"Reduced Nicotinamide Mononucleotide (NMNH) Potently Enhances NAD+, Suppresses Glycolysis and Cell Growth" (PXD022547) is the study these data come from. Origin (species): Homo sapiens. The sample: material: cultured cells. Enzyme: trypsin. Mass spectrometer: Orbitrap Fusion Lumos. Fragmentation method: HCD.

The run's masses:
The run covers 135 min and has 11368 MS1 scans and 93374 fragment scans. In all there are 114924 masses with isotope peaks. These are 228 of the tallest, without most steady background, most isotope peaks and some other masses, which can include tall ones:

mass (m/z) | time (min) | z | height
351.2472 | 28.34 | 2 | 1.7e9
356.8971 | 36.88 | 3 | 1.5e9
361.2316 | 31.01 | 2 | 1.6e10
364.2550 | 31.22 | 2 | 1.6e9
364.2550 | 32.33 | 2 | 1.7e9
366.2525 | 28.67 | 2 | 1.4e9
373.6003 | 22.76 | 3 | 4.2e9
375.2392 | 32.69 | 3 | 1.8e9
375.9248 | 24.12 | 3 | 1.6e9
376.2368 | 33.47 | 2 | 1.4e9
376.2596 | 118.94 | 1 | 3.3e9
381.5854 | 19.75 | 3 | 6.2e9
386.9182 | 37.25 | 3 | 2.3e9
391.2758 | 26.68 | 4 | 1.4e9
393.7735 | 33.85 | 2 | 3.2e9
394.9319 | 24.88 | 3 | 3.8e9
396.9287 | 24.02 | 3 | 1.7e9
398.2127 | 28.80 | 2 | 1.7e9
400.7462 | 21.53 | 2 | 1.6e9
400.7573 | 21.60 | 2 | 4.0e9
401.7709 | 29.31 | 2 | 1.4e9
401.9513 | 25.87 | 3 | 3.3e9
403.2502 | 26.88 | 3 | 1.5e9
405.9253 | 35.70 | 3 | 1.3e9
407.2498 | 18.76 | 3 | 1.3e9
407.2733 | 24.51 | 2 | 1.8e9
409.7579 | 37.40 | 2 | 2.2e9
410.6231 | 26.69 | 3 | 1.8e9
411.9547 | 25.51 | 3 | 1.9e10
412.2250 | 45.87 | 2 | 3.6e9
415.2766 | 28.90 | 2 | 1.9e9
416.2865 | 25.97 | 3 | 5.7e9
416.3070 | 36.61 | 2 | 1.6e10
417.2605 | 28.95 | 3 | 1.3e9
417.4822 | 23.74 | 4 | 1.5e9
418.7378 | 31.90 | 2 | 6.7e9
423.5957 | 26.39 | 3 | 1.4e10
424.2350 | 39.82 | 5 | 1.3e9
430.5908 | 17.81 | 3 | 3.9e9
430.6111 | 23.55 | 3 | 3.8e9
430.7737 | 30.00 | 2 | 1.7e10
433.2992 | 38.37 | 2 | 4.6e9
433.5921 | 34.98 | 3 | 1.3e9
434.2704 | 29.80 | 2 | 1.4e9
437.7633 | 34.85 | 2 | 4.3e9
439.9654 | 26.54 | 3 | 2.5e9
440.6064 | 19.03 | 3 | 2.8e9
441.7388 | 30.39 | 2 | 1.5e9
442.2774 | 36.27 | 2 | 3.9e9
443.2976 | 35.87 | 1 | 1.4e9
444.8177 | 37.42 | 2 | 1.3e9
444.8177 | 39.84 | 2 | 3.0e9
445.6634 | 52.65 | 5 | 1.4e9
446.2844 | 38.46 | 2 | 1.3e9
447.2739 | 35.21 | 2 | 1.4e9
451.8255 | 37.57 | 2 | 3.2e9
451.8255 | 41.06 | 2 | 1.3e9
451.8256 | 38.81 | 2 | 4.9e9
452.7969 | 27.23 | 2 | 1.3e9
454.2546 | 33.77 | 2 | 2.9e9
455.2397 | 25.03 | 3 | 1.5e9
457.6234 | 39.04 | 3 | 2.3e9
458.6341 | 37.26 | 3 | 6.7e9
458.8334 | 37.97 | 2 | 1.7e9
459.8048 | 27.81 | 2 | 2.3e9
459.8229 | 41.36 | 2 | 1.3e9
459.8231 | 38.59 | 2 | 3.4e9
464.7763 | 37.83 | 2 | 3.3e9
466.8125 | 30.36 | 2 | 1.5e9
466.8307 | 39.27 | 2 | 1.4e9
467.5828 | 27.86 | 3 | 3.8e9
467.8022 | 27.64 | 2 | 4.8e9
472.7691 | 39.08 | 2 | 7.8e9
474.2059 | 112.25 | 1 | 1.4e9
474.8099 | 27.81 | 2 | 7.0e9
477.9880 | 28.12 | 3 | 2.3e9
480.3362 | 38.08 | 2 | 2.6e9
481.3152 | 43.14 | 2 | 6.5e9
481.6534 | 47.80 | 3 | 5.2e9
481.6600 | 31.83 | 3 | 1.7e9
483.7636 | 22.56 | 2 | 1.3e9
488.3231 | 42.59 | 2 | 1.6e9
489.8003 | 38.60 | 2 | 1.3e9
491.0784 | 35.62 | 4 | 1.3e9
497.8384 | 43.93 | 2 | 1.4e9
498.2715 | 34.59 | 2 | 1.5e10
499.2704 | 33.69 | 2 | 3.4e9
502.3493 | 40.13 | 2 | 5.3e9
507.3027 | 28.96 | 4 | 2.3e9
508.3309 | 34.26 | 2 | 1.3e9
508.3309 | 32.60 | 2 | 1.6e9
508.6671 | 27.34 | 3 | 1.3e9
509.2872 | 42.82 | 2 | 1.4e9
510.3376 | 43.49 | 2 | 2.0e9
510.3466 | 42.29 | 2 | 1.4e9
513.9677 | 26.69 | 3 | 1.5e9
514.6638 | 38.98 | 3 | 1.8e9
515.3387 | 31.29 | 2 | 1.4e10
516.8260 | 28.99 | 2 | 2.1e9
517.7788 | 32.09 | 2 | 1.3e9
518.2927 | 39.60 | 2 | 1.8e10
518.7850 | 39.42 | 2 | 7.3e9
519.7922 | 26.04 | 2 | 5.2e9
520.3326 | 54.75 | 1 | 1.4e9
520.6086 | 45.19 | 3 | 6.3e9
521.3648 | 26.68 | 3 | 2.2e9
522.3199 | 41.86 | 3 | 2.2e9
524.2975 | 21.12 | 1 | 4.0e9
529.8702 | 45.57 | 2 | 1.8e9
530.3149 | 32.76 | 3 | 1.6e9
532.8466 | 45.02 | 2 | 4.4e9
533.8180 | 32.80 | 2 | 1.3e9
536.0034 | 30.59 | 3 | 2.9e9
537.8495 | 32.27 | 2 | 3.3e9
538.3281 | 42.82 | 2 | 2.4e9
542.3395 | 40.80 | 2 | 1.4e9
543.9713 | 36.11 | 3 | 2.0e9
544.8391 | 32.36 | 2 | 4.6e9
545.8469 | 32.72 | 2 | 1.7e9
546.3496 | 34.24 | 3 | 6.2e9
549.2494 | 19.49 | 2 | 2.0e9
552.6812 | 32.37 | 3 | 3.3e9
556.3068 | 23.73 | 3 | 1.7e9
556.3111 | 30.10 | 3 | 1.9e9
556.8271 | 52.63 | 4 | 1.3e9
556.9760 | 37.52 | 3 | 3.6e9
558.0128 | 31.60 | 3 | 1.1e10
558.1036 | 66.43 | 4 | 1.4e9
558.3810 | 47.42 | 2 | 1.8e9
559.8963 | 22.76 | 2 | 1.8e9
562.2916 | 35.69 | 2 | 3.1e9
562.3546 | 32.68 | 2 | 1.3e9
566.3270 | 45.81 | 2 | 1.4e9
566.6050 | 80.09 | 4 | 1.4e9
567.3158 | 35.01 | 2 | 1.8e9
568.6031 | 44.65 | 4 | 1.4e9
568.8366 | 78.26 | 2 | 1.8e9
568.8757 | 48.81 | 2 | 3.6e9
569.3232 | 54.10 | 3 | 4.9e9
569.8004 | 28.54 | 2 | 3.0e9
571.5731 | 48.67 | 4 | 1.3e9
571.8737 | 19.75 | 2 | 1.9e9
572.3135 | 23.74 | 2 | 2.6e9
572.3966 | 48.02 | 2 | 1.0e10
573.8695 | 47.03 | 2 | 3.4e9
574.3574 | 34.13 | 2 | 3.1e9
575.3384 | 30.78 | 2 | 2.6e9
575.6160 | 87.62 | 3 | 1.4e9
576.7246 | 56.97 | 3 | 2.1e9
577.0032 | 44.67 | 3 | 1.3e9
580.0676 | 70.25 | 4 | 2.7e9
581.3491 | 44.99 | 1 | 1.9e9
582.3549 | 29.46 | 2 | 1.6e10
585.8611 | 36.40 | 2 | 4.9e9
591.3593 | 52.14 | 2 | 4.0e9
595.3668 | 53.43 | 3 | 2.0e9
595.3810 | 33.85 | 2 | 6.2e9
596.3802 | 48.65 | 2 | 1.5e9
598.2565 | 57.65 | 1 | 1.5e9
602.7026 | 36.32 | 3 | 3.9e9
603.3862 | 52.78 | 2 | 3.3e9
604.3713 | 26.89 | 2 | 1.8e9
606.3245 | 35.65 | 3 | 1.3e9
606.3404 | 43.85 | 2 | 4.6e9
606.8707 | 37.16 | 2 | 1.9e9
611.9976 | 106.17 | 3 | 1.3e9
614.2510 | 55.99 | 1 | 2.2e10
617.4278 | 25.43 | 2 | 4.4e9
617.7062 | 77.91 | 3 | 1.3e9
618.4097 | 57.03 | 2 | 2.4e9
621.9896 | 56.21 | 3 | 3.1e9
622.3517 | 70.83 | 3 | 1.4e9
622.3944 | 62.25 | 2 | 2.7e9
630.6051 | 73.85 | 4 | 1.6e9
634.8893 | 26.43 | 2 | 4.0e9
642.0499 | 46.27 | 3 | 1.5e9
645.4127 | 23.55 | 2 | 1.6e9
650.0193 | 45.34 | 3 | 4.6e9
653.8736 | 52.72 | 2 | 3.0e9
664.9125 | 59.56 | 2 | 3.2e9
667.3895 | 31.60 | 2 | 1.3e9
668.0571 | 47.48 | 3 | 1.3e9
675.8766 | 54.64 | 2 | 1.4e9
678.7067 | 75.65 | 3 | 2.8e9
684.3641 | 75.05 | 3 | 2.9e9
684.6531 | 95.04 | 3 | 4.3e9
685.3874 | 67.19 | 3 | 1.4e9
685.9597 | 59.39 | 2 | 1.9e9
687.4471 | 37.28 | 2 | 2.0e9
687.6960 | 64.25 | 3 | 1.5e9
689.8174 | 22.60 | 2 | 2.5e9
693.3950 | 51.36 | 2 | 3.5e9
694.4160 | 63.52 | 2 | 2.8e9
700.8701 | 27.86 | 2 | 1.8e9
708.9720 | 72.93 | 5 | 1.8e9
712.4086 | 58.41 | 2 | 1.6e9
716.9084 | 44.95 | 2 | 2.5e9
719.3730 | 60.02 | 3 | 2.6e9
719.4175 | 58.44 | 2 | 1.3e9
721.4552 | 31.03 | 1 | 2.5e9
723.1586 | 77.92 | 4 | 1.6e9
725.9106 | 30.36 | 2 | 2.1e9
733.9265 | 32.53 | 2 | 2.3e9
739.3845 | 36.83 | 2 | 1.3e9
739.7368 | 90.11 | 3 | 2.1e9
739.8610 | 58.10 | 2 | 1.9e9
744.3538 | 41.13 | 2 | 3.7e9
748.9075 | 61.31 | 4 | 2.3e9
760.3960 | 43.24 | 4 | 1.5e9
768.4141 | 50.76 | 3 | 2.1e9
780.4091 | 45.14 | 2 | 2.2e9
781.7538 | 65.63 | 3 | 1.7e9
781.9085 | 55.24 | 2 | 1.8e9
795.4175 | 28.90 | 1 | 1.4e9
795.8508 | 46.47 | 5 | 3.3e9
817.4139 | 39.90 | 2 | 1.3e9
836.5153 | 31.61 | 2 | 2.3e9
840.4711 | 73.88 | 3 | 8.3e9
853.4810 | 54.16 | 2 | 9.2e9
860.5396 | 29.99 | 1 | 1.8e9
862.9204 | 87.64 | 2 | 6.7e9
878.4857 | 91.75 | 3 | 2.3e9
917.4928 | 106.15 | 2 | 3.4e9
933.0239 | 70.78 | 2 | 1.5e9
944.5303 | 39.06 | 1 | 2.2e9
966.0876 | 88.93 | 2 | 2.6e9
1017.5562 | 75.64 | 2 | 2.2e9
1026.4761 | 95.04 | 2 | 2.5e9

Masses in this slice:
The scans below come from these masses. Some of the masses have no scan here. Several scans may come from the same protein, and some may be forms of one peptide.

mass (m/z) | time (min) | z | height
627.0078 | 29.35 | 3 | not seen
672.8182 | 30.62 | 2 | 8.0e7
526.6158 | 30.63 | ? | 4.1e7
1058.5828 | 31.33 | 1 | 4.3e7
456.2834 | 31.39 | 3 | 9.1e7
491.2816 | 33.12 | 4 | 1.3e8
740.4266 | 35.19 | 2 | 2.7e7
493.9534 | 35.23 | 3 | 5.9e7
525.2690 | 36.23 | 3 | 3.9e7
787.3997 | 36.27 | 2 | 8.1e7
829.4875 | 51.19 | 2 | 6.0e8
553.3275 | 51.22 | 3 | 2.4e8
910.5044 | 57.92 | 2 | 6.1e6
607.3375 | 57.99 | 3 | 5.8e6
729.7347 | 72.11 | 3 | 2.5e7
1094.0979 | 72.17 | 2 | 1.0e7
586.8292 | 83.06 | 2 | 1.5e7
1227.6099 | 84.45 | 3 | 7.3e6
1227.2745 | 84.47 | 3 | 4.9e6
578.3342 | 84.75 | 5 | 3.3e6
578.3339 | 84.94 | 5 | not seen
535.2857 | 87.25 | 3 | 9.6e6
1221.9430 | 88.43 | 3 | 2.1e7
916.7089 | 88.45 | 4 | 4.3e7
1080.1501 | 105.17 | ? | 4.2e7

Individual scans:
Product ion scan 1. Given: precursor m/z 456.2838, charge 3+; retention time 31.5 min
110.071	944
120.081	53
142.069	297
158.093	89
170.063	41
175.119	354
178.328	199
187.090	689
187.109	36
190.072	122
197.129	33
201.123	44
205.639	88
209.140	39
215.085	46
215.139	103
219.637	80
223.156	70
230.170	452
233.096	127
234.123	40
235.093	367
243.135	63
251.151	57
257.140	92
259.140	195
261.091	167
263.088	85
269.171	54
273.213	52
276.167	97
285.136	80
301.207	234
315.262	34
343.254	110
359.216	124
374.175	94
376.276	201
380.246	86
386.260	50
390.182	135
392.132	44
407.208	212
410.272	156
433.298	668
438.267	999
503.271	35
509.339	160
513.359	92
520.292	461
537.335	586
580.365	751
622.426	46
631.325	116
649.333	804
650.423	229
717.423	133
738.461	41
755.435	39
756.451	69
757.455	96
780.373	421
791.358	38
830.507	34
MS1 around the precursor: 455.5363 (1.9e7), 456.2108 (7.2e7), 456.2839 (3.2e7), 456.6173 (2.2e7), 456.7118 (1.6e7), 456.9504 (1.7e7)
What each peak is: {"376.276": "y1+ +K[+229.1629]", "433.298": "y2+ +G", "580.365": "y3+ +F", "717.423": "y4+ +H", "359.216": "y4++", "830.507": "y5+ +L", "301.207": "b1+ +[+229.1629]-A", "438.267": "b2+ +H", "219.637": "b2++", "537.335": "b3+ +V", "269.171": "b3++", "650.423": "b4+ +L", "273.213": "a1+", "410.272": "a2+", "509.339": "a3+", "622.426": "a4+", "223.156": "int(LH-CO)", "251.151": "int(LH)", "257.140": "int(HF-CO)", "285.136": "int(HF)", "110.071": "imm. H", "120.081": "imm. F", "230.170": "intact tag"}
Top candidate: [+229.1629]-AHVLHFGK[+229.1629] (confidence 0.99)

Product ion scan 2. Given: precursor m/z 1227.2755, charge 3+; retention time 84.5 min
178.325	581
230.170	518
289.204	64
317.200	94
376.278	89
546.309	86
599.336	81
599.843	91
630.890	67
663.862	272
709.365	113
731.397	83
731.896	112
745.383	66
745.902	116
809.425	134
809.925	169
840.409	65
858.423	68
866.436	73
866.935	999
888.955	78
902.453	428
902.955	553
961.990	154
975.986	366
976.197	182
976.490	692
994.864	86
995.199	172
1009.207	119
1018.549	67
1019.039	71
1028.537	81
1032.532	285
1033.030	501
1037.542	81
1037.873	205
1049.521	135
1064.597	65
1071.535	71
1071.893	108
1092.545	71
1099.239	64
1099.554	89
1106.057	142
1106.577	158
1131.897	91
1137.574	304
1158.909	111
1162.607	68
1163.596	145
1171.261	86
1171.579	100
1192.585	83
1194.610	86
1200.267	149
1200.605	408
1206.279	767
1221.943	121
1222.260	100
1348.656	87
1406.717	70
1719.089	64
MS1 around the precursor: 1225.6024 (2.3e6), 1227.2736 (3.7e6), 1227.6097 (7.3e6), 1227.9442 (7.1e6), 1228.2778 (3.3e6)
What each peak is: {"317.200": "b1+ +[+229.1629]-S", "546.309": "b3+ +TQ", "709.365": "b4+ +Y", "840.409": "b5+ +M", "599.336": "b6++ +K[+229.1629]", "663.862": "b7++ +E", "745.383": "b8++ +Y", "809.425": "b9++ +Q", "866.935": "b10++ +D", "902.453": "b11++ +A", "975.986": "b12++ +F", "1032.532": "b13++ +L", "1106.057": "b14++ +F", "1162.607": "y9-CH4SO+", "858.423": "b10-NH3++", "289.204": "a1+", "230.170": "intact tag", "599.843": "b6++ isotope", "809.925": "b9++ isotope", "902.955": "b11++ isotope", "976.490": "b12++ isotope", "1033.030": "b13++ isotope"}
Top candidate: [+229.1629]-STQYMK[+229.1629]EYQDAFLFNELK[+229.1629]GETM[+15.9949]DTS (confidence 0.99)

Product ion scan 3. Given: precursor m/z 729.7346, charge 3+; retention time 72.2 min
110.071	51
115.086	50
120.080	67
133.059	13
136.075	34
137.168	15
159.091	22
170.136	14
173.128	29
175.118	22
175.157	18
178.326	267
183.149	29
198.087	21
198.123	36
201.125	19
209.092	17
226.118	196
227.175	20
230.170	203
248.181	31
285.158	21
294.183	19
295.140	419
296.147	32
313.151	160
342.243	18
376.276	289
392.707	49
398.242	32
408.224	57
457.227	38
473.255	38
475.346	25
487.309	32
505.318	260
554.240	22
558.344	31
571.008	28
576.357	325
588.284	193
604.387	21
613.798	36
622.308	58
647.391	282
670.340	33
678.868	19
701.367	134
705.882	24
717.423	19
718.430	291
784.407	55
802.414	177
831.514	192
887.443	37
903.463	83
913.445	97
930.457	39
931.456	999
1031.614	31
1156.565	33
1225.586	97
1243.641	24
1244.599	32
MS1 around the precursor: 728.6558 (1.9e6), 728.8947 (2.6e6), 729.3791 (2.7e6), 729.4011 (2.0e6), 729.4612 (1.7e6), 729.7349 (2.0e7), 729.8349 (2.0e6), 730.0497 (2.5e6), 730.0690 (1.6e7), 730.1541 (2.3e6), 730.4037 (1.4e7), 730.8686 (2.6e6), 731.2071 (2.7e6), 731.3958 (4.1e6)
What each peak is: {"376.276": "y1+ +K[+229.1629]", "505.318": "y2+ +E", "576.357": "y3+ +A", "647.391": "y4+ +A", "718.430": "y5+ +A", "831.514": "y6+ +L", "473.255": "b2+ +[+229.1629]-NE", "588.284": "b3+ +D", "701.367": "b4+ +I", "802.414": "b5+ +T", "931.456": "b6+ +E", "1156.565": "b8+ +PQ", "487.309": "y2-H2O+", "558.344": "y3-H2O+", "784.407": "b5-H2O+", "913.445": "b6-H2O+", "1225.586": "b9-H2O+", "903.463": "a6+", "173.128": "int(SI-CO)", "198.123": "int(PQ-CO)", "201.125": "int(SI)", "226.118": "int(PQ)", "227.175": "int(IL)", "295.140": "int(PQS-H2O)", "313.151": "int(PQS)", "230.170": "intact tag"}
Top candidate: [+229.1629]-NEDITEPQSILAAAEK[+229.1629] (confidence 0.99)

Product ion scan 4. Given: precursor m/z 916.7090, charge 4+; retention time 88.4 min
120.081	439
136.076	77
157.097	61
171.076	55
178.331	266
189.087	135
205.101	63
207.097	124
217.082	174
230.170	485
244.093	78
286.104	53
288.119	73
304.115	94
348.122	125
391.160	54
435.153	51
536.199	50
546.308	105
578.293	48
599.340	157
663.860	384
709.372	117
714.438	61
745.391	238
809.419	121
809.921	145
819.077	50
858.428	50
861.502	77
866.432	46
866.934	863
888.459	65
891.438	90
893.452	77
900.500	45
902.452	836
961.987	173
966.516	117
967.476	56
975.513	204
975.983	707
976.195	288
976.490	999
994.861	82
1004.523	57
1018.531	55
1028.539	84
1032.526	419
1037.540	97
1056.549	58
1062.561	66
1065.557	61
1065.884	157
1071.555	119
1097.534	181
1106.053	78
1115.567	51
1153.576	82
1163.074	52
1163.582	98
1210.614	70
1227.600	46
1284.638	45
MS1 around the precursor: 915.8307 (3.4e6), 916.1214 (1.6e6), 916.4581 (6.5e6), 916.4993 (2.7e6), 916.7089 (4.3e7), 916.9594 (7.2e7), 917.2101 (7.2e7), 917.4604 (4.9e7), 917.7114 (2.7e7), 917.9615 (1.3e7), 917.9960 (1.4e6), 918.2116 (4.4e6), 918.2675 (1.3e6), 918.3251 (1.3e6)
Against scan 2, the neutral mass is about 16.00 Da lighter. The peaks in common include scan 2's b7++, b8++, b9++, b10++, b11++, b12++, b13++ and b14++.
What each peak is: {"207.097": "y2+ +TS", "1097.534": "y8+", "1210.614": "y9+ +L", "546.308": "b3+ +[+229.1629]-STQ", "709.372": "b4+ +Y", "599.340": "b6++ +MK[+229.1629]", "663.860": "b7++ +E", "745.391": "b8++ +Y", "809.419": "b9++ +Q", "866.934": "b10++ +D", "902.452": "b11++ +A", "975.983": "b12++ +F", "1032.526": "b13++ +L", "1106.053": "b14++ +F", "1163.074": "b15++ +N", "1227.600": "b16++ +E", "975.513": "b18+++ +LK[+229.1629]", "1037.540": "b20+++ +GE", "189.087": "y2-H2O+", "304.115": "y3-H2O+", "435.153": "y4-H2O+", "536.199": "y5-H2O+", "858.428": "b10-NH3++", "893.452": "b11-H2O++", "967.476": "b12-NH3++", "217.082": "int(DT)", "244.093": "int(QD)", "288.119": "int(GET)", "348.122": "int(TMD)", "391.160": "int(FNE)", "714.438": "int(NELK[+229.1629])", "120.081": "imm. F", "136.076": "imm. Y", "230.170": "intact tag", "809.921": "b9++ isotope", "976.490": "b12++ isotope", "1163.582": "b15++ isotope"}
Top candidate: [+229.1629]-STQYMK[+229.1629]EYQDAFLFNELK[+229.1629]GETMDTS (confidence 0.99)

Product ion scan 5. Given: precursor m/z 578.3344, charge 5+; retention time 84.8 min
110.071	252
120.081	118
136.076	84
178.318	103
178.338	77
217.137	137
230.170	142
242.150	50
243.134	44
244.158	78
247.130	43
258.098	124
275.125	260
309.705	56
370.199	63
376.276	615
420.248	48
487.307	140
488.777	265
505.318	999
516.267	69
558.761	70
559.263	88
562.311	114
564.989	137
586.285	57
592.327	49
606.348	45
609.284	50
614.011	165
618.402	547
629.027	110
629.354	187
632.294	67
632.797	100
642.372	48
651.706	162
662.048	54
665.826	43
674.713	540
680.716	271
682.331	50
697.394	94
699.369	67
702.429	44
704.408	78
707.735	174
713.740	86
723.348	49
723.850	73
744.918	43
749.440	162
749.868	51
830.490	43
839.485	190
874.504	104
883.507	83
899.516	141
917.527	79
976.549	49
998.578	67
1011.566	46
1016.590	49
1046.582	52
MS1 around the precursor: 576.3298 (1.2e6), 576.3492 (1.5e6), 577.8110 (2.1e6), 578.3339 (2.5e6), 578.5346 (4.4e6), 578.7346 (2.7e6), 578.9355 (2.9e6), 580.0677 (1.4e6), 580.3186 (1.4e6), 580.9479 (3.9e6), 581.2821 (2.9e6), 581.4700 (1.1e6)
What each peak is: {"376.276": "y1+ +K[+229.1629]", "505.318": "y2+ +E", "618.402": "y3+ +L", "309.705": "y3++", "749.440": "y4+ +M", "917.527": "y19+++", "275.125": "b2+ +HH", "516.267": "b4+ +LQ", "629.354": "b5+ +I", "839.485": "b7+ +PI", "420.248": "b7++", "976.549": "b8+ +H", "488.777": "b8++", "562.311": "b9++ +F", "564.989": "b12+++ +PK[+229.1629]D", "614.011": "b13+++ +F", "651.706": "b14+++ +L", "680.716": "b15+++ +S", "713.740": "b16+++ +V", "487.307": "y2-H2O+", "244.158": "y2-H2O++", "874.504": "y11-NH3++", "370.199": "b3-H2O+", "1011.566": "b15-H2O++", "247.130": "a2+", "242.150": "int(LQ)", "243.134": "int(LE)", "592.327": "int(PIHFP)", "110.071": "imm. H", "120.081": "imm. F", "230.170": "intact tag"}
Top candidate: HHLQIPIHFPK[+229.1629]DFLSVMLEK[+229.1629] (confidence 0.99)

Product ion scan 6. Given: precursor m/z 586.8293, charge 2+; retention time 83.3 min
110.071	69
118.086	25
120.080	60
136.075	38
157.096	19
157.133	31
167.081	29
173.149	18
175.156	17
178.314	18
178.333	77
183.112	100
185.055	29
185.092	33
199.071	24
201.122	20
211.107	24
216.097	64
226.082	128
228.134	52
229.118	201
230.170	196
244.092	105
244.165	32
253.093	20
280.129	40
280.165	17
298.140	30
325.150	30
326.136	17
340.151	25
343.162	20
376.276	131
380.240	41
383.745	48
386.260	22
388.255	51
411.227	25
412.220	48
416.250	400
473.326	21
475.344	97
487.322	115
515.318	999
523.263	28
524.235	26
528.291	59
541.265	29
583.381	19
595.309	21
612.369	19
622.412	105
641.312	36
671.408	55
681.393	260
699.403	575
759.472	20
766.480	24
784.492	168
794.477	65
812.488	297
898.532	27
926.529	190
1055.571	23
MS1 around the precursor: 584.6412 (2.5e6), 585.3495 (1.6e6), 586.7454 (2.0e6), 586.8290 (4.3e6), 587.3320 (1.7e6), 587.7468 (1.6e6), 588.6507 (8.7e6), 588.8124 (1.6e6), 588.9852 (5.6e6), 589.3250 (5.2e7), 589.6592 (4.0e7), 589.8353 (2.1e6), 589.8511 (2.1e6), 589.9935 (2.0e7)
What each peak is: {"118.086": "y1+ +V", "416.250": "b1+ +[+229.1629]-W", "515.318": "b2+ +V", "612.369": "b3+ +P", "699.403": "b4+ +S", "812.488": "b5+ +L", "926.529": "b6+ +N", "1055.571": "b7+ +E", "229.118": "y2-H2O+", "343.162": "y3-H2O+", "641.312": "y6-NH3+", "681.393": "b4-H2O+", "794.477": "b5-H2O+", "388.255": "a1+", "487.322": "a2+", "671.408": "a4+", "784.492": "a5+", "898.532": "a6+", "157.096": "int(PS-CO)", "167.081": "int(PS-H2O)", "183.112": "int(SL-H2O)", "185.092": "int(PS)", "201.122": "int(SL)", "216.097": "int(NE-CO)", "226.082": "int(NE-H2O)", "228.134": "int(LN)", "244.092": "int(NE)", "412.220": "int(PSLN)", "541.265": "int(PSLNE)", "230.170": "intact tag"}
Top candidate: [+229.1629]-WVPSLNEV (confidence 0.99)

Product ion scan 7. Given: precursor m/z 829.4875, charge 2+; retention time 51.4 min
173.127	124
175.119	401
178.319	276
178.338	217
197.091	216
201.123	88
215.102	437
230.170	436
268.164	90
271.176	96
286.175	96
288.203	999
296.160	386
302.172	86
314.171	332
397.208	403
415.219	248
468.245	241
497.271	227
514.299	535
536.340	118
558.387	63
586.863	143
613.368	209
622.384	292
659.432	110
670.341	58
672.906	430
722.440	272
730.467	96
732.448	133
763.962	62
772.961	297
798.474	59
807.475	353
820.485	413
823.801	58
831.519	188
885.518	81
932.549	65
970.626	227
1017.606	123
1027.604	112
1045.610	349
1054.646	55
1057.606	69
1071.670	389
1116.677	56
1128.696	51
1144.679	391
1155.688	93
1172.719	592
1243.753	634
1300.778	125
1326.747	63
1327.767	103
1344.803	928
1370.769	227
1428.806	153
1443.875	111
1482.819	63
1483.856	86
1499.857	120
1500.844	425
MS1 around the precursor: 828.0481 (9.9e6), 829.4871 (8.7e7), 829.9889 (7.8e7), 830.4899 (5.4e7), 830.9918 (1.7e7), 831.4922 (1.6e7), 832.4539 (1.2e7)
What each peak is: {"175.119": "y1+ +R", "288.203": "y2+ +I", "514.299": "y4+ +PE", "613.368": "y5+ +V", "970.626": "y6+ +K[+229.1629]", "1071.670": "y7+ +T", "536.340": "y7++", "1172.719": "y8+ +T", "586.863": "y8++", "1243.753": "y9+ +A", "622.384": "y9++", "1344.803": "y10+ +T", "672.906": "y10++", "1443.875": "y11+ +V", "722.440": "y11++", "772.961": "y12++ +T", "215.102": "b2+ +[+42.0106]-AT", "314.171": "b3+ +V", "415.219": "b4+ +T", "1045.610": "b8+", "1144.679": "b9+ +V", "1370.769": "b11+ +PE", "1483.856": "b12+ +I", "271.176": "y2-NH3+", "497.271": "y4-NH3+", "1054.646": "y7-NH3+", "1155.688": "y8-NH3+", "1327.767": "y10-NH3+", "763.962": "y12-H2O++", "197.091": "b2-H2O+", "296.160": "b3-H2O+", "397.208": "b4-H2O+", "468.245": "b5-H2O+", "670.341": "b7-H2O+", "1027.604": "b8-H2O+", "286.175": "a3+", "1116.677": "a9+", "820.485": "precursor-H2O++", "173.127": "int(TV-CO)", "201.123": "int(TV)", "302.172": "int(TVT)", "659.432": "int(TTK[+229.1629]V)", "230.170": "intact tag"}
Top candidate: [+42.0106]-ATVTATTK[+229.1629]VPEIR (confidence 0.99)

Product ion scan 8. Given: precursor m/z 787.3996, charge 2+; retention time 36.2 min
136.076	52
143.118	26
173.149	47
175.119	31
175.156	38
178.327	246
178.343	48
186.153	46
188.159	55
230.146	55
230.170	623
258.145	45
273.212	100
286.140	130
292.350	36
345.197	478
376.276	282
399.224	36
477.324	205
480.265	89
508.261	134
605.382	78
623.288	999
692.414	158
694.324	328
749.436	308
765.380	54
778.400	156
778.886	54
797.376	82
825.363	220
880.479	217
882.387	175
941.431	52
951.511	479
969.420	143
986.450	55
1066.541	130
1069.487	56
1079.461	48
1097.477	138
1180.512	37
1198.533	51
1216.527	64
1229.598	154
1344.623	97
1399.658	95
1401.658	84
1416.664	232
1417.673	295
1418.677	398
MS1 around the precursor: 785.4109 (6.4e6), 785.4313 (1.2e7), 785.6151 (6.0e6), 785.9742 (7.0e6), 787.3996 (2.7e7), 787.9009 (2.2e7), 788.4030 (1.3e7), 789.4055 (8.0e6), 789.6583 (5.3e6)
What each peak is: {"376.276": "y1+ +K[+229.1629]", "477.324": "y2+ +T", "605.382": "y3+ +Q", "692.414": "y4+ +S", "749.436": "y5+ +G", "880.479": "y6+ +M", "951.511": "y7+ +A", "1066.541": "y8+ +D", "1229.598": "y9+ +Y", "345.197": "b1+ +[+229.1629]-D", "508.261": "b2+ +Y", "623.288": "b3+ +D", "694.324": "b4+ +A", "825.363": "b5+ +M", "882.387": "b6+ +G", "969.420": "b7+ +S", "1097.477": "b8+ +Q", "1198.533": "b9+ +T", "1079.461": "b8-H2O+", "1180.512": "b9-H2O+", "480.265": "a2+", "1069.487": "a8+", "778.400": "precursor-H2O++", "778.886": "precursor-NH3++", "136.076": "imm. Y", "230.170": "intact tag"}
Top candidate: [+229.1629]-DYDAMGSQTK[+229.1629] (confidence 0.99)

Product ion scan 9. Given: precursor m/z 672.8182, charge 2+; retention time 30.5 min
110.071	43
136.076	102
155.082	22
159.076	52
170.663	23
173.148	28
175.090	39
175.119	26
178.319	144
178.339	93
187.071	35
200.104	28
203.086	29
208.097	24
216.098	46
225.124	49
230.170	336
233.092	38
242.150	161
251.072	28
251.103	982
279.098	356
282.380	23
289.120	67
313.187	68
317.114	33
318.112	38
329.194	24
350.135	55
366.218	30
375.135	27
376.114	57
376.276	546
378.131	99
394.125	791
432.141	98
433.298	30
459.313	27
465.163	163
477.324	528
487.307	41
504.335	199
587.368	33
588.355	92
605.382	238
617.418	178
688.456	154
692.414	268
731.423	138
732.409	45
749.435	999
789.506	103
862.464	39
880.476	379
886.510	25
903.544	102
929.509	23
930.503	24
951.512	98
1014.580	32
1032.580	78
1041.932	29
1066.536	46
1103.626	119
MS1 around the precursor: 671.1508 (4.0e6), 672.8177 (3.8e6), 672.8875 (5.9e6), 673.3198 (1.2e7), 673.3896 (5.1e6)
Relative to scan 8, the neutral mass is about 229.16 Da lighter. Recurring here: that scan's y1+, y2+, y3+, y4+, y5+, y6+, y7+ and y8+. Moved by the same mass: that scan's b2+ to 279.098, b3+ to 394.125, b4+ to 465.163.
What each peak is: {"376.276": "y1+ +K[+229.1629]", "477.324": "y2+ +T", "605.382": "y3+ +Q", "692.414": "y4+ +S", "749.435": "y5+ +G", "880.476": "y6+ +M", "951.512": "y7+ +A", "1066.536": "y8+ +D", "279.098": "b2+ +DY", "394.125": "b3+ +D", "465.163": "b4+ +A", "459.313": "y2-H2O+", "587.368": "y3-H2O+", "588.355": "y3-NH3+", "731.423": "y5-H2O+", "732.409": "y5-NH3+", "366.218": "y5-H2O++", "862.464": "y6-H2O+", "376.114": "b3-H2O+", "251.103": "a2+", "159.076": "int(DA-CO)", "175.090": "int(AM-CO)", "187.071": "int(DA)", "203.086": "int(AM)", "216.098": "int(SQ)", "318.112": "int(DAM)", "350.135": "int(YDA)", "375.135": "int(DAMG)", "136.076": "imm. Y", "230.170": "intact tag"}
Top candidate: DYDAMGSQTK[+229.1629] (confidence 0.99)

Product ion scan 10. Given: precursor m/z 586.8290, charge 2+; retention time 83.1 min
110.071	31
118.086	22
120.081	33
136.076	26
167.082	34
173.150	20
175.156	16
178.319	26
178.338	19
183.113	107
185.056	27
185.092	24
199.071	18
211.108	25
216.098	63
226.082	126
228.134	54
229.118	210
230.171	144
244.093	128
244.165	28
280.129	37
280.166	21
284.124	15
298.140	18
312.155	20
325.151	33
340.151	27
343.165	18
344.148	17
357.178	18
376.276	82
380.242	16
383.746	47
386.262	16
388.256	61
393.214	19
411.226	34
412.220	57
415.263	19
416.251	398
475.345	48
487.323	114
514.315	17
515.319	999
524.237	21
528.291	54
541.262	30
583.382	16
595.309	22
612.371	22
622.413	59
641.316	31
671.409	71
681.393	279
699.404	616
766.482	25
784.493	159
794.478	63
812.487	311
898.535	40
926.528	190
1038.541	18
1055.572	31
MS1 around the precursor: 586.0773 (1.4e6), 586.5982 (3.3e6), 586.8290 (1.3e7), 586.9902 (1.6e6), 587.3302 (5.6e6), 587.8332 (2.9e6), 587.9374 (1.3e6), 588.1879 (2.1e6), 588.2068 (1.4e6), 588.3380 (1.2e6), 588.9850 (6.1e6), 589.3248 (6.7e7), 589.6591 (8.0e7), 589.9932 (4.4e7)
Same precursor as scan 6 and at about the same time. The peaks in common include scan 6's b1+, b2+, b3+, b4+, b5+, b6+, b7+ and y1+.
What each peak is: {"118.086": "y1+ +V", "416.251": "b1+ +[+229.1629]-W", "515.319": "b2+ +V", "612.371": "b3+ +P", "699.404": "b4+ +S", "812.487": "b5+ +L", "926.528": "b6+ +N", "1055.572": "b7+ +E", "229.118": "y2-H2O+", "343.165": "y3-H2O+", "344.148": "y3-NH3+", "641.316": "y6-NH3+", "681.393": "b4-H2O+", "794.478": "b5-H2O+", "1038.541": "b7-NH3+", "388.256": "a1+", "487.323": "a2+", "671.409": "a4+", "784.493": "a5+", "898.535": "a6+", "167.082": "int(PS-H2O)", "185.092": "int(PS)", "216.098": "int(NE-CO)", "226.082": "int(NE-H2O)", "228.134": "int(LN)", "244.093": "int(NE)", "357.178": "int(LNE)", "412.220": "int(PSLN)", "541.262": "int(PSLNE)", "230.171": "intact tag"}
Top candidate: [+229.1629]-WVPSLNEV (confidence 0.99)

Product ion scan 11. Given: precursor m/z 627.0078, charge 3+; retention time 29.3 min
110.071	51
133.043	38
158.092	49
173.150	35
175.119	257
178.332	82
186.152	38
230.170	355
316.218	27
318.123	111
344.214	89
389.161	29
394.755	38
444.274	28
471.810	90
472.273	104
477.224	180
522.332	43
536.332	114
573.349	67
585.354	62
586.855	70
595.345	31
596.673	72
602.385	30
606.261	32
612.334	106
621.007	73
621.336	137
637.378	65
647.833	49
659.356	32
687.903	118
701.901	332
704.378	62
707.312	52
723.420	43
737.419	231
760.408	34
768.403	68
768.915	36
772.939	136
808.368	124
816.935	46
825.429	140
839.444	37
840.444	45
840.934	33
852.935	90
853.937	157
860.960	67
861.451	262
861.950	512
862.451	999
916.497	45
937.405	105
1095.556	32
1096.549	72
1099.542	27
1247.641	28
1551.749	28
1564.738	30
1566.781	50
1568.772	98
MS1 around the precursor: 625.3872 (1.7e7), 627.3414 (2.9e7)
What each peak is: {"175.119": "y1+ +R", "477.224": "y4+ +AAC[+57.0215]", "606.261": "y5+ +E", "707.312": "y6+ +T", "808.368": "y7+ +T", "937.405": "y8+ +E", "647.833": "y9++ +K[+229.1629]", "704.378": "y10++ +L", "768.403": "y11++ +Q", "344.214": "b1+ +[+229.1629]-N", "472.273": "b2+ +Q", "585.354": "b3+ +L", "471.810": "b4++ +K[+229.1629]", "536.332": "b5++ +E", "586.855": "b6++ +T", "637.378": "b7++ +T", "701.901": "b8++ +E", "737.419": "b9++ +A", "772.939": "b10++ +A", "158.092": "y1-NH3+", "318.123": "y2-NH3+", "389.161": "y3-NH3+", "316.218": "a1+", "444.274": "a2+", "621.007": "precursor-H2O+++", "621.336": "precursor-NH3+++", "133.043": "imm. C(cam)", "230.170": "intact tag"}
Top candidate: [+229.1629]-NQLK[+229.1629]ETTEAAC[+57.0215]R (confidence 0.99)

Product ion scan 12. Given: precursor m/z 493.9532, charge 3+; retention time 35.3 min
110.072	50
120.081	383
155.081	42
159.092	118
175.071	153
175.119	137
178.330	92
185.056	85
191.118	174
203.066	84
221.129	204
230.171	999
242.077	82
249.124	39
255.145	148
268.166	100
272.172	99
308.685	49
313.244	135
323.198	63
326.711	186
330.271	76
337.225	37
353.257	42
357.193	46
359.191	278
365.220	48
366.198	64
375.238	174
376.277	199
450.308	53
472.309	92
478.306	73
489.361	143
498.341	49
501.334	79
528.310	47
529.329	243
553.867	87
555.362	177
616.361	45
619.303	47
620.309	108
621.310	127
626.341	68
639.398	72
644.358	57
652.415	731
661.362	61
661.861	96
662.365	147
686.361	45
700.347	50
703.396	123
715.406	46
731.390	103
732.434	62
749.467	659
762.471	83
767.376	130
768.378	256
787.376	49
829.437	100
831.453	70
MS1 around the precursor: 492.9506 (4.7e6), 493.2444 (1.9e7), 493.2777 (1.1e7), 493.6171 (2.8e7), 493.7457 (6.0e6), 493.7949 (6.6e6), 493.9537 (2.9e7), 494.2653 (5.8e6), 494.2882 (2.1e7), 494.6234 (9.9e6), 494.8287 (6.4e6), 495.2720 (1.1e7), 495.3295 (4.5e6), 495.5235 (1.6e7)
What each peak is: {"175.119": "y1+ +R", "272.172": "y2+ +P", "498.341": "y4+ +LL", "555.362": "y5+ +G", "652.415": "y6+ +P", "326.711": "y6++", "749.467": "y7+ +P", "375.238": "y7++", "553.867": "y8++ +K[+229.1629]", "639.398": "y10++ +GN", "203.066": "b2+ +DS", "731.390": "b5+ +GNK[+229.1629]", "366.198": "b5++", "255.145": "y2-NH3+", "732.434": "y7-NH3+", "185.056": "b2-H2O+", "242.077": "b3-H2O+", "357.193": "b5-H2O++", "175.071": "a2+", "703.396": "a5+", "268.166": "int(PGL)", "365.220": "int(PPGL)", "478.306": "int(PPGLL)", "529.329": "int(GNK[+229.1629])", "616.361": "int(SGNK[+229.1629])", "230.171": "intact tag"}
Top candidate: DSGNK[+229.1629]PPGLLPR (confidence 0.99)

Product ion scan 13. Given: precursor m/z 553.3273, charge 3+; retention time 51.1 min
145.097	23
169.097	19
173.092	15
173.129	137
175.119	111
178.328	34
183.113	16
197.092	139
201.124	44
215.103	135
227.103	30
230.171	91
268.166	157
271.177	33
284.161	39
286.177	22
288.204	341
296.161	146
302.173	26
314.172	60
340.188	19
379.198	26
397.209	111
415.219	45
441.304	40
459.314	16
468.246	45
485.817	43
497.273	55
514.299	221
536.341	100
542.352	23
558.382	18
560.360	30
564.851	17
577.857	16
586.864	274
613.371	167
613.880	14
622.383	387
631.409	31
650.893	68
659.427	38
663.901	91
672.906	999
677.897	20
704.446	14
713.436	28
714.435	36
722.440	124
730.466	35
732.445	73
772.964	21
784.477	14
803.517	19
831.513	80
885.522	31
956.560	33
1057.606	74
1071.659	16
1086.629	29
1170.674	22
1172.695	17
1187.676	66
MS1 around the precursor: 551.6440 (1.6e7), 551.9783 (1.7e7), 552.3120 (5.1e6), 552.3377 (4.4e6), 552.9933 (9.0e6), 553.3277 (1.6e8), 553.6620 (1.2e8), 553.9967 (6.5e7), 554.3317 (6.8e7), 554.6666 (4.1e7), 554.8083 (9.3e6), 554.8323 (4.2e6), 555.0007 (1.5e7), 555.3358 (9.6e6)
The same neutral mass as scan 7, in a different charge state and at about the same time. The peaks in common include scan 7's y4+, y5+, y7++, y8++, y9++, y10++, y11++ and y12++.
What each peak is: {"175.119": "y1+ +R", "288.204": "y2+ +I", "514.299": "y4+ +PE", "613.371": "y5+ +V", "485.817": "y6++ +K[+229.1629]", "536.341": "y7++ +T", "586.864": "y8++ +T", "622.383": "y9++ +A", "672.906": "y10++ +T", "722.440": "y11++ +V", "772.964": "y12++ +T", "215.103": "b2+ +[+42.0106]-AT", "314.172": "b3+ +V", "415.219": "b4+ +T", "271.177": "y2-NH3+", "497.273": "y4-NH3+", "577.857": "y8-H2O++", "663.901": "y10-H2O++", "713.436": "y11-H2O++", "197.092": "b2-H2O+", "296.161": "b3-H2O+", "397.209": "b4-H2O+", "468.246": "b5-H2O+", "286.177": "a3+", "145.097": "int(TA-CO)", "173.092": "int(TA)", "173.129": "int(TV-CO)", "183.113": "int(TV-H2O)", "201.124": "int(TV)", "227.103": "int(PE)", "284.161": "int(TVT-H2O)", "302.173": "int(TVT)", "340.188": "int(PEI)", "441.304": "int(TK[+229.1629]-H2O)", "459.314": "int(TK[+229.1629])", "542.352": "int(TTK[+229.1629]-H2O)", "558.382": "int(TK[+229.1629]V)", "560.360": "int(TTK[+229.1629])", "659.427": "int(TTK[+229.1629]V)", "230.171": "intact tag"}
Top candidate: [+42.0106]-ATVTATTK[+229.1629]VPEIR (confidence 0.99)

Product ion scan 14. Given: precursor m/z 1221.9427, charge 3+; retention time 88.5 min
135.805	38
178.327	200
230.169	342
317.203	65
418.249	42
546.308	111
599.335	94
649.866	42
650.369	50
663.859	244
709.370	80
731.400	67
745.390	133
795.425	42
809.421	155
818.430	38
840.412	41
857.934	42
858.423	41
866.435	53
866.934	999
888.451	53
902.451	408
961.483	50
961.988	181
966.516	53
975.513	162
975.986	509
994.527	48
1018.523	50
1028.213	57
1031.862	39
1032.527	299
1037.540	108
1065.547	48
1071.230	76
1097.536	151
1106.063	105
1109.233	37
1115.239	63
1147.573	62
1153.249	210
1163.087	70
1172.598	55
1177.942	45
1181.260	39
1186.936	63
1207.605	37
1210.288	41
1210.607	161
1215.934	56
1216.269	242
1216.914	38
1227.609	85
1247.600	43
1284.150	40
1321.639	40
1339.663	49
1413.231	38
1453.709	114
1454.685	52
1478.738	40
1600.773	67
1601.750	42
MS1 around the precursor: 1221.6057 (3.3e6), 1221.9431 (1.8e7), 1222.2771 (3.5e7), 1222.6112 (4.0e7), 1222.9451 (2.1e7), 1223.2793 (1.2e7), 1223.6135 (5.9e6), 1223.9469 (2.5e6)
Same neutral mass as scan 4, at another charge and at about the same time. Shared peaks include scan 4's b11++, b12++, b13++, b14++, b15++, b16++, y8+ and y9+.
What each peak is: {"1097.536": "y8+", "1210.607": "y9+ +L", "1339.663": "y10+ +E", "1453.709": "y11+ +N", "1600.773": "y12+ +F", "317.203": "b1+ +[+229.1629]-S", "418.249": "b2+ +T", "546.308": "b3+ +Q", "709.370": "b4+ +Y", "840.412": "b5+ +M", "599.335": "b6++ +K[+229.1629]", "663.859": "b7++ +E", "745.390": "b8++ +Y", "809.421": "b9++ +Q", "866.934": "b10++ +D", "902.451": "b11++ +A", "975.986": "b12++ +F", "1032.527": "b13++ +L", "1106.063": "b14++ +F", "1163.087": "b15++ +N", "1227.609": "b16++ +E", "1284.150": "b17++ +L", "1321.639": "y10-H2O+", "857.934": "b10-H2O++", "858.423": "b10-NH3++", "1215.934": "precursor-H2O+++", "1216.269": "precursor-NH3+++", "650.369": "int(K[+229.1629]EY)", "230.169": "intact tag"}
Top candidate: [+229.1629]-STQYMK[+229.1629]EYQDAFLFNELK[+229.1629]GETMDTS (confidence 0.99)

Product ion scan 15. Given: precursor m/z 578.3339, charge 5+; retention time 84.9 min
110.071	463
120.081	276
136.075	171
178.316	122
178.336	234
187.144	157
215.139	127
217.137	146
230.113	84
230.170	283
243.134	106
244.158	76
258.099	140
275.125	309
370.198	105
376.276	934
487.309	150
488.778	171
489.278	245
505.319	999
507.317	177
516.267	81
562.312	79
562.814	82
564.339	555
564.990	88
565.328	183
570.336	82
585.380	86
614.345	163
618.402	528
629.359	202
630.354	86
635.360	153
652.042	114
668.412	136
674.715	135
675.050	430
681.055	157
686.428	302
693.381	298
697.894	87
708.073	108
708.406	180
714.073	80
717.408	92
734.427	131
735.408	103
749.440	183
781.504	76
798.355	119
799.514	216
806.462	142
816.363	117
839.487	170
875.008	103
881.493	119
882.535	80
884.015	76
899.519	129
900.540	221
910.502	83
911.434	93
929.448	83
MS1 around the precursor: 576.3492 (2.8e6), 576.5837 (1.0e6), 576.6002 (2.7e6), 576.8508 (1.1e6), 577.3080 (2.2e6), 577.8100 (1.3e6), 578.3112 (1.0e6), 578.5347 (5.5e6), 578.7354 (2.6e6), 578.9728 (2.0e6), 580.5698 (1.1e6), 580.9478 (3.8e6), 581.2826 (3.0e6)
Same precursor as scan 5 and at about the same time. Recurring here: scan 5's b7+, b8++, b9++, b12+++, y1+, y2+, y3+ and y4+.
What each peak is: {"376.276": "y1+ +K[+229.1629]", "505.319": "y2+ +E", "618.402": "y3+ +L", "749.440": "y4+ +M", "275.125": "b2+ +HH", "516.267": "b4+ +LQ", "629.359": "b5+ +I", "839.487": "b7+ +PI", "488.778": "b8++ +H", "562.312": "b9++ +F", "564.990": "b12+++ +PK[+229.1629]D", "487.309": "y2-H2O+", "244.158": "y2-H2O++", "370.198": "b3-H2O+", "215.139": "int(LE-CO)", "243.134": "int(LE)", "110.071": "imm. H", "120.081": "imm. F", "230.170": "intact tag", "562.814": "b9++ isotope"}
Top candidate: HHLQIPIHFPK[+229.1629]DFLSVMLEK[+229.1629] (confidence 0.99)

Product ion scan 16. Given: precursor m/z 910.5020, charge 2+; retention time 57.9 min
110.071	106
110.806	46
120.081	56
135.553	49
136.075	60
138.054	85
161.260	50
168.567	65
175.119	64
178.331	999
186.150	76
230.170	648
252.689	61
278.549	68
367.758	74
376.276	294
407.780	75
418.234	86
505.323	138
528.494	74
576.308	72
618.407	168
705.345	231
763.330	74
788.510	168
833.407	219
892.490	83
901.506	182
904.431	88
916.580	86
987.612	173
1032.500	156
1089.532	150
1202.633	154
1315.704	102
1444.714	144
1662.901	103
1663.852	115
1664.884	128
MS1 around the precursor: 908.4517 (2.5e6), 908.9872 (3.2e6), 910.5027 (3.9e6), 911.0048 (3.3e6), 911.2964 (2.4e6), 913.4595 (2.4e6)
What each peak is: {"376.276": "y1+ +K[+229.1629]", "505.323": "y2+ +E", "618.407": "y3+ +L", "788.510": "y5+ +GL", "916.580": "y6+ +Q", "987.612": "y7+ +A", "418.234": "b2+ +[+229.1629]-GM", "576.308": "b4+ +SA", "705.345": "b5+ +E", "833.407": "b6+ +Q", "904.431": "b7+ +A", "1032.500": "b8+ +Q", "1089.532": "b9+ +G", "1202.633": "b10+ +L", "1315.704": "b11+ +L", "1444.714": "b12+ +E", "901.506": "precursor-H2O++", "230.170": "intact tag"}
Top candidate: [+229.1629]-GMSAEQAQGLLEK[+229.1629] (confidence 0.99)

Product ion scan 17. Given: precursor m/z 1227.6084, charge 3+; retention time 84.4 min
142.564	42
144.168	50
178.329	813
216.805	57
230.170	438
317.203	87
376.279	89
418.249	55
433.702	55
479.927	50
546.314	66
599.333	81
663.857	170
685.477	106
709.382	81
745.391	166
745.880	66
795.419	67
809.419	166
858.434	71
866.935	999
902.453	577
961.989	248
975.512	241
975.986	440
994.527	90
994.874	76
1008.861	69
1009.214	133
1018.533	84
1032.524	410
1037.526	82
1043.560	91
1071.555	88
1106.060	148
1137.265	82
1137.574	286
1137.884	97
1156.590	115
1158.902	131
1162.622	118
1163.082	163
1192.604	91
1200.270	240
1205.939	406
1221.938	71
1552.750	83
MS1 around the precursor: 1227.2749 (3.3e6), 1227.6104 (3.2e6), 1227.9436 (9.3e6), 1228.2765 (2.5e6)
What each peak is: {"317.203": "b1+ +[+229.1629]-S", "418.249": "b2+ +T", "546.314": "b3+ +Q", "599.333": "b6++ +YMK[+229.1629]", "663.857": "b7++ +E", "745.391": "b8++ +Y", "809.419": "b9++ +Q", "866.935": "b10++ +D", "902.453": "b11++ +A", "975.986": "b12++ +F", "1032.524": "b13++ +L", "1106.060": "b14++ +F", "1163.082": "b15++ +N", "1205.939": "precursor-CH4SO+++", "230.170": "intact tag"}
Top candidate: [+229.1629]-STQYMK[+229.1629]EYQDAFLFNELK[+229.1629]GETM[+15.9949]DTS isolated at M+1 (confidence 0.99)

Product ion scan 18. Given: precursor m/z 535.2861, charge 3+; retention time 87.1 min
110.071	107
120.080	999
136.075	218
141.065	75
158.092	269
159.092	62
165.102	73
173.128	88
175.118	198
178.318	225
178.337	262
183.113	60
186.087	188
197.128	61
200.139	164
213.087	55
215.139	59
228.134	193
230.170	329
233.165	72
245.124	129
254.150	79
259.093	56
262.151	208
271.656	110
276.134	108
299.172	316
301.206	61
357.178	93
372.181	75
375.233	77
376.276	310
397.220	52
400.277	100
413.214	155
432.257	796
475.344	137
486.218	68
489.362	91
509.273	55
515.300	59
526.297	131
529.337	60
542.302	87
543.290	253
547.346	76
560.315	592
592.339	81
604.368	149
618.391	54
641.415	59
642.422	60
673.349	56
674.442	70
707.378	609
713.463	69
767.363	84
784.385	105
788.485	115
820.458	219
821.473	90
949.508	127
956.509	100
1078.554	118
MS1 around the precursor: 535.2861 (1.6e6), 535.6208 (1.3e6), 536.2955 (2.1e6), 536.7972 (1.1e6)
What each peak is: -
Top candidate: none found

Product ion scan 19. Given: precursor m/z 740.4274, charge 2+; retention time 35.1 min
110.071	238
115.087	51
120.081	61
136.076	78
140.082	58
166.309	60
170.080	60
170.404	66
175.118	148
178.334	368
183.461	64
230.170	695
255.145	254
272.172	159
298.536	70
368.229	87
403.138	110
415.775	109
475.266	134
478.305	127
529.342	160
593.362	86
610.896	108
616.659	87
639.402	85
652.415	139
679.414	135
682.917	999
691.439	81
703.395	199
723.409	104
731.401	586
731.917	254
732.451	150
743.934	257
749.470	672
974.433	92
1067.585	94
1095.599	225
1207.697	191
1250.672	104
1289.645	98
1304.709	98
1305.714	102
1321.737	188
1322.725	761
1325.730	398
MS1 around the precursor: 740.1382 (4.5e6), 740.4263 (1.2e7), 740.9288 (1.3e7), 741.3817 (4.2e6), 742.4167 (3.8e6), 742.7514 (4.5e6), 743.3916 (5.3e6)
The same neutral mass as scan 12, in a different charge state and at about the same time. The peaks in common include that scan's b5+, y1+, y2+, y6+, y7+ and y10++.
What each peak is: {"175.118": "y1+ +R", "272.172": "y2+ +P", "652.415": "y6+", "749.470": "y7+ +P", "610.896": "y9++ +NK[+229.1629]", "639.402": "y10++ +G", "682.917": "y11++ +S", "731.401": "b5+", "1095.599": "b9+", "255.145": "y2-NH3+", "368.229": "y3-NH3+", "732.451": "y7-NH3+", "703.395": "a5+", "731.917": "precursor-NH3++", "478.305": "int(PPGLL)", "230.170": "intact tag"}
Top candidate: DSGNK[+229.1629]PPGLLPR (confidence 0.99)

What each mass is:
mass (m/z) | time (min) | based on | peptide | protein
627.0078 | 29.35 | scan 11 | [+229.1629]-NQLK[+229.1629]ETTEAAC[+57.0215]R | GSTK1
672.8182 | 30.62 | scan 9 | DYDAMGSQTK[+229.1629] | RUVBL2
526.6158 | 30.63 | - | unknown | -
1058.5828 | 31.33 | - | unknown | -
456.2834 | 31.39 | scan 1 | [+229.1629]-AHVLHFGK[+229.1629] | MCMBP
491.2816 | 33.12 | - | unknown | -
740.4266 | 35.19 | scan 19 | DSGNK[+229.1629]PPGLLPR | GSTK1
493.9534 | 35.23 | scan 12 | DSGNK[+229.1629]PPGLLPR | GSTK1
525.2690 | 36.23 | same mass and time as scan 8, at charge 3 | [+229.1629]-DYDAMGSQTK[+229.1629] | RUVBL2
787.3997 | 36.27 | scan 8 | [+229.1629]-DYDAMGSQTK[+229.1629] | RUVBL2
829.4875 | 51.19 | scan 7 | [+42.0106]-ATVTATTK[+229.1629]VPEIR | RUVBL2
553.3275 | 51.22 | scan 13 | [+42.0106]-ATVTATTK[+229.1629]VPEIR | RUVBL2
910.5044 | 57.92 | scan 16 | [+229.1629]-GMSAEQAQGLLEK[+229.1629] | GSTK1
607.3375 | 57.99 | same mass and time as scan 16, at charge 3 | [+229.1629]-GMSAEQAQGLLEK[+229.1629] | GSTK1
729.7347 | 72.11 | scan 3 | [+229.1629]-NEDITEPQSILAAAEK[+229.1629] | GSTK1
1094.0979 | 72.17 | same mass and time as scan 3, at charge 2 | [+229.1629]-NEDITEPQSILAAAEK[+229.1629] | GSTK1
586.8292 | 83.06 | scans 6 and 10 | [+229.1629]-WVPSLNEV | MCMBP
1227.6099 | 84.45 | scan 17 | [+229.1629]-STQYMK[+229.1629]EYQDAFLFNELK[+229.1629]GETM[+15.9949]DTS isolated at M+1 | RUVBL2
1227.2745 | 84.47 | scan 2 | [+229.1629]-STQYMK[+229.1629]EYQDAFLFNELK[+229.1629]GETM[+15.9949]DTS | RUVBL2
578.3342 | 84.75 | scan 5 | HHLQIPIHFPK[+229.1629]DFLSVMLEK[+229.1629] | GSTK1
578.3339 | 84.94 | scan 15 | HHLQIPIHFPK[+229.1629]DFLSVMLEK[+229.1629] | GSTK1
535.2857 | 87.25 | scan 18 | unknown | -
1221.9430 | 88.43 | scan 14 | [+229.1629]-STQYMK[+229.1629]EYQDAFLFNELK[+229.1629]GETMDTS | RUVBL2
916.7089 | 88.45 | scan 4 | [+229.1629]-STQYMK[+229.1629]EYQDAFLFNELK[+229.1629]GETMDTS | RUVBL2
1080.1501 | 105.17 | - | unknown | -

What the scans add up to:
- Scans 1, 6 and 10: 2 peptides of Mini-chromosome maintenance complex-binding protein (MCMBP, Q9BTE3). These scans cover residues 48-55 and 94-101 of its 642 residues.
- Scans 2, 4, 7, 8, 9, 13, 14 and 17: 3 peptides of RuvB-like 2 (RUVBL2, Q9Y230). These scans cover residues 2-14, 214-223 and 439-463 of its 463 residues.
- Scans 3, 5, 11, 12, 15, 16 and 19: 5 peptides of Glutathione S-transferase kappa 1 (GSTK1, Q9Y2Q3). These scans cover residues 50-61, 75-94, 129-144, 146-158 and 166-177 of its 226 residues.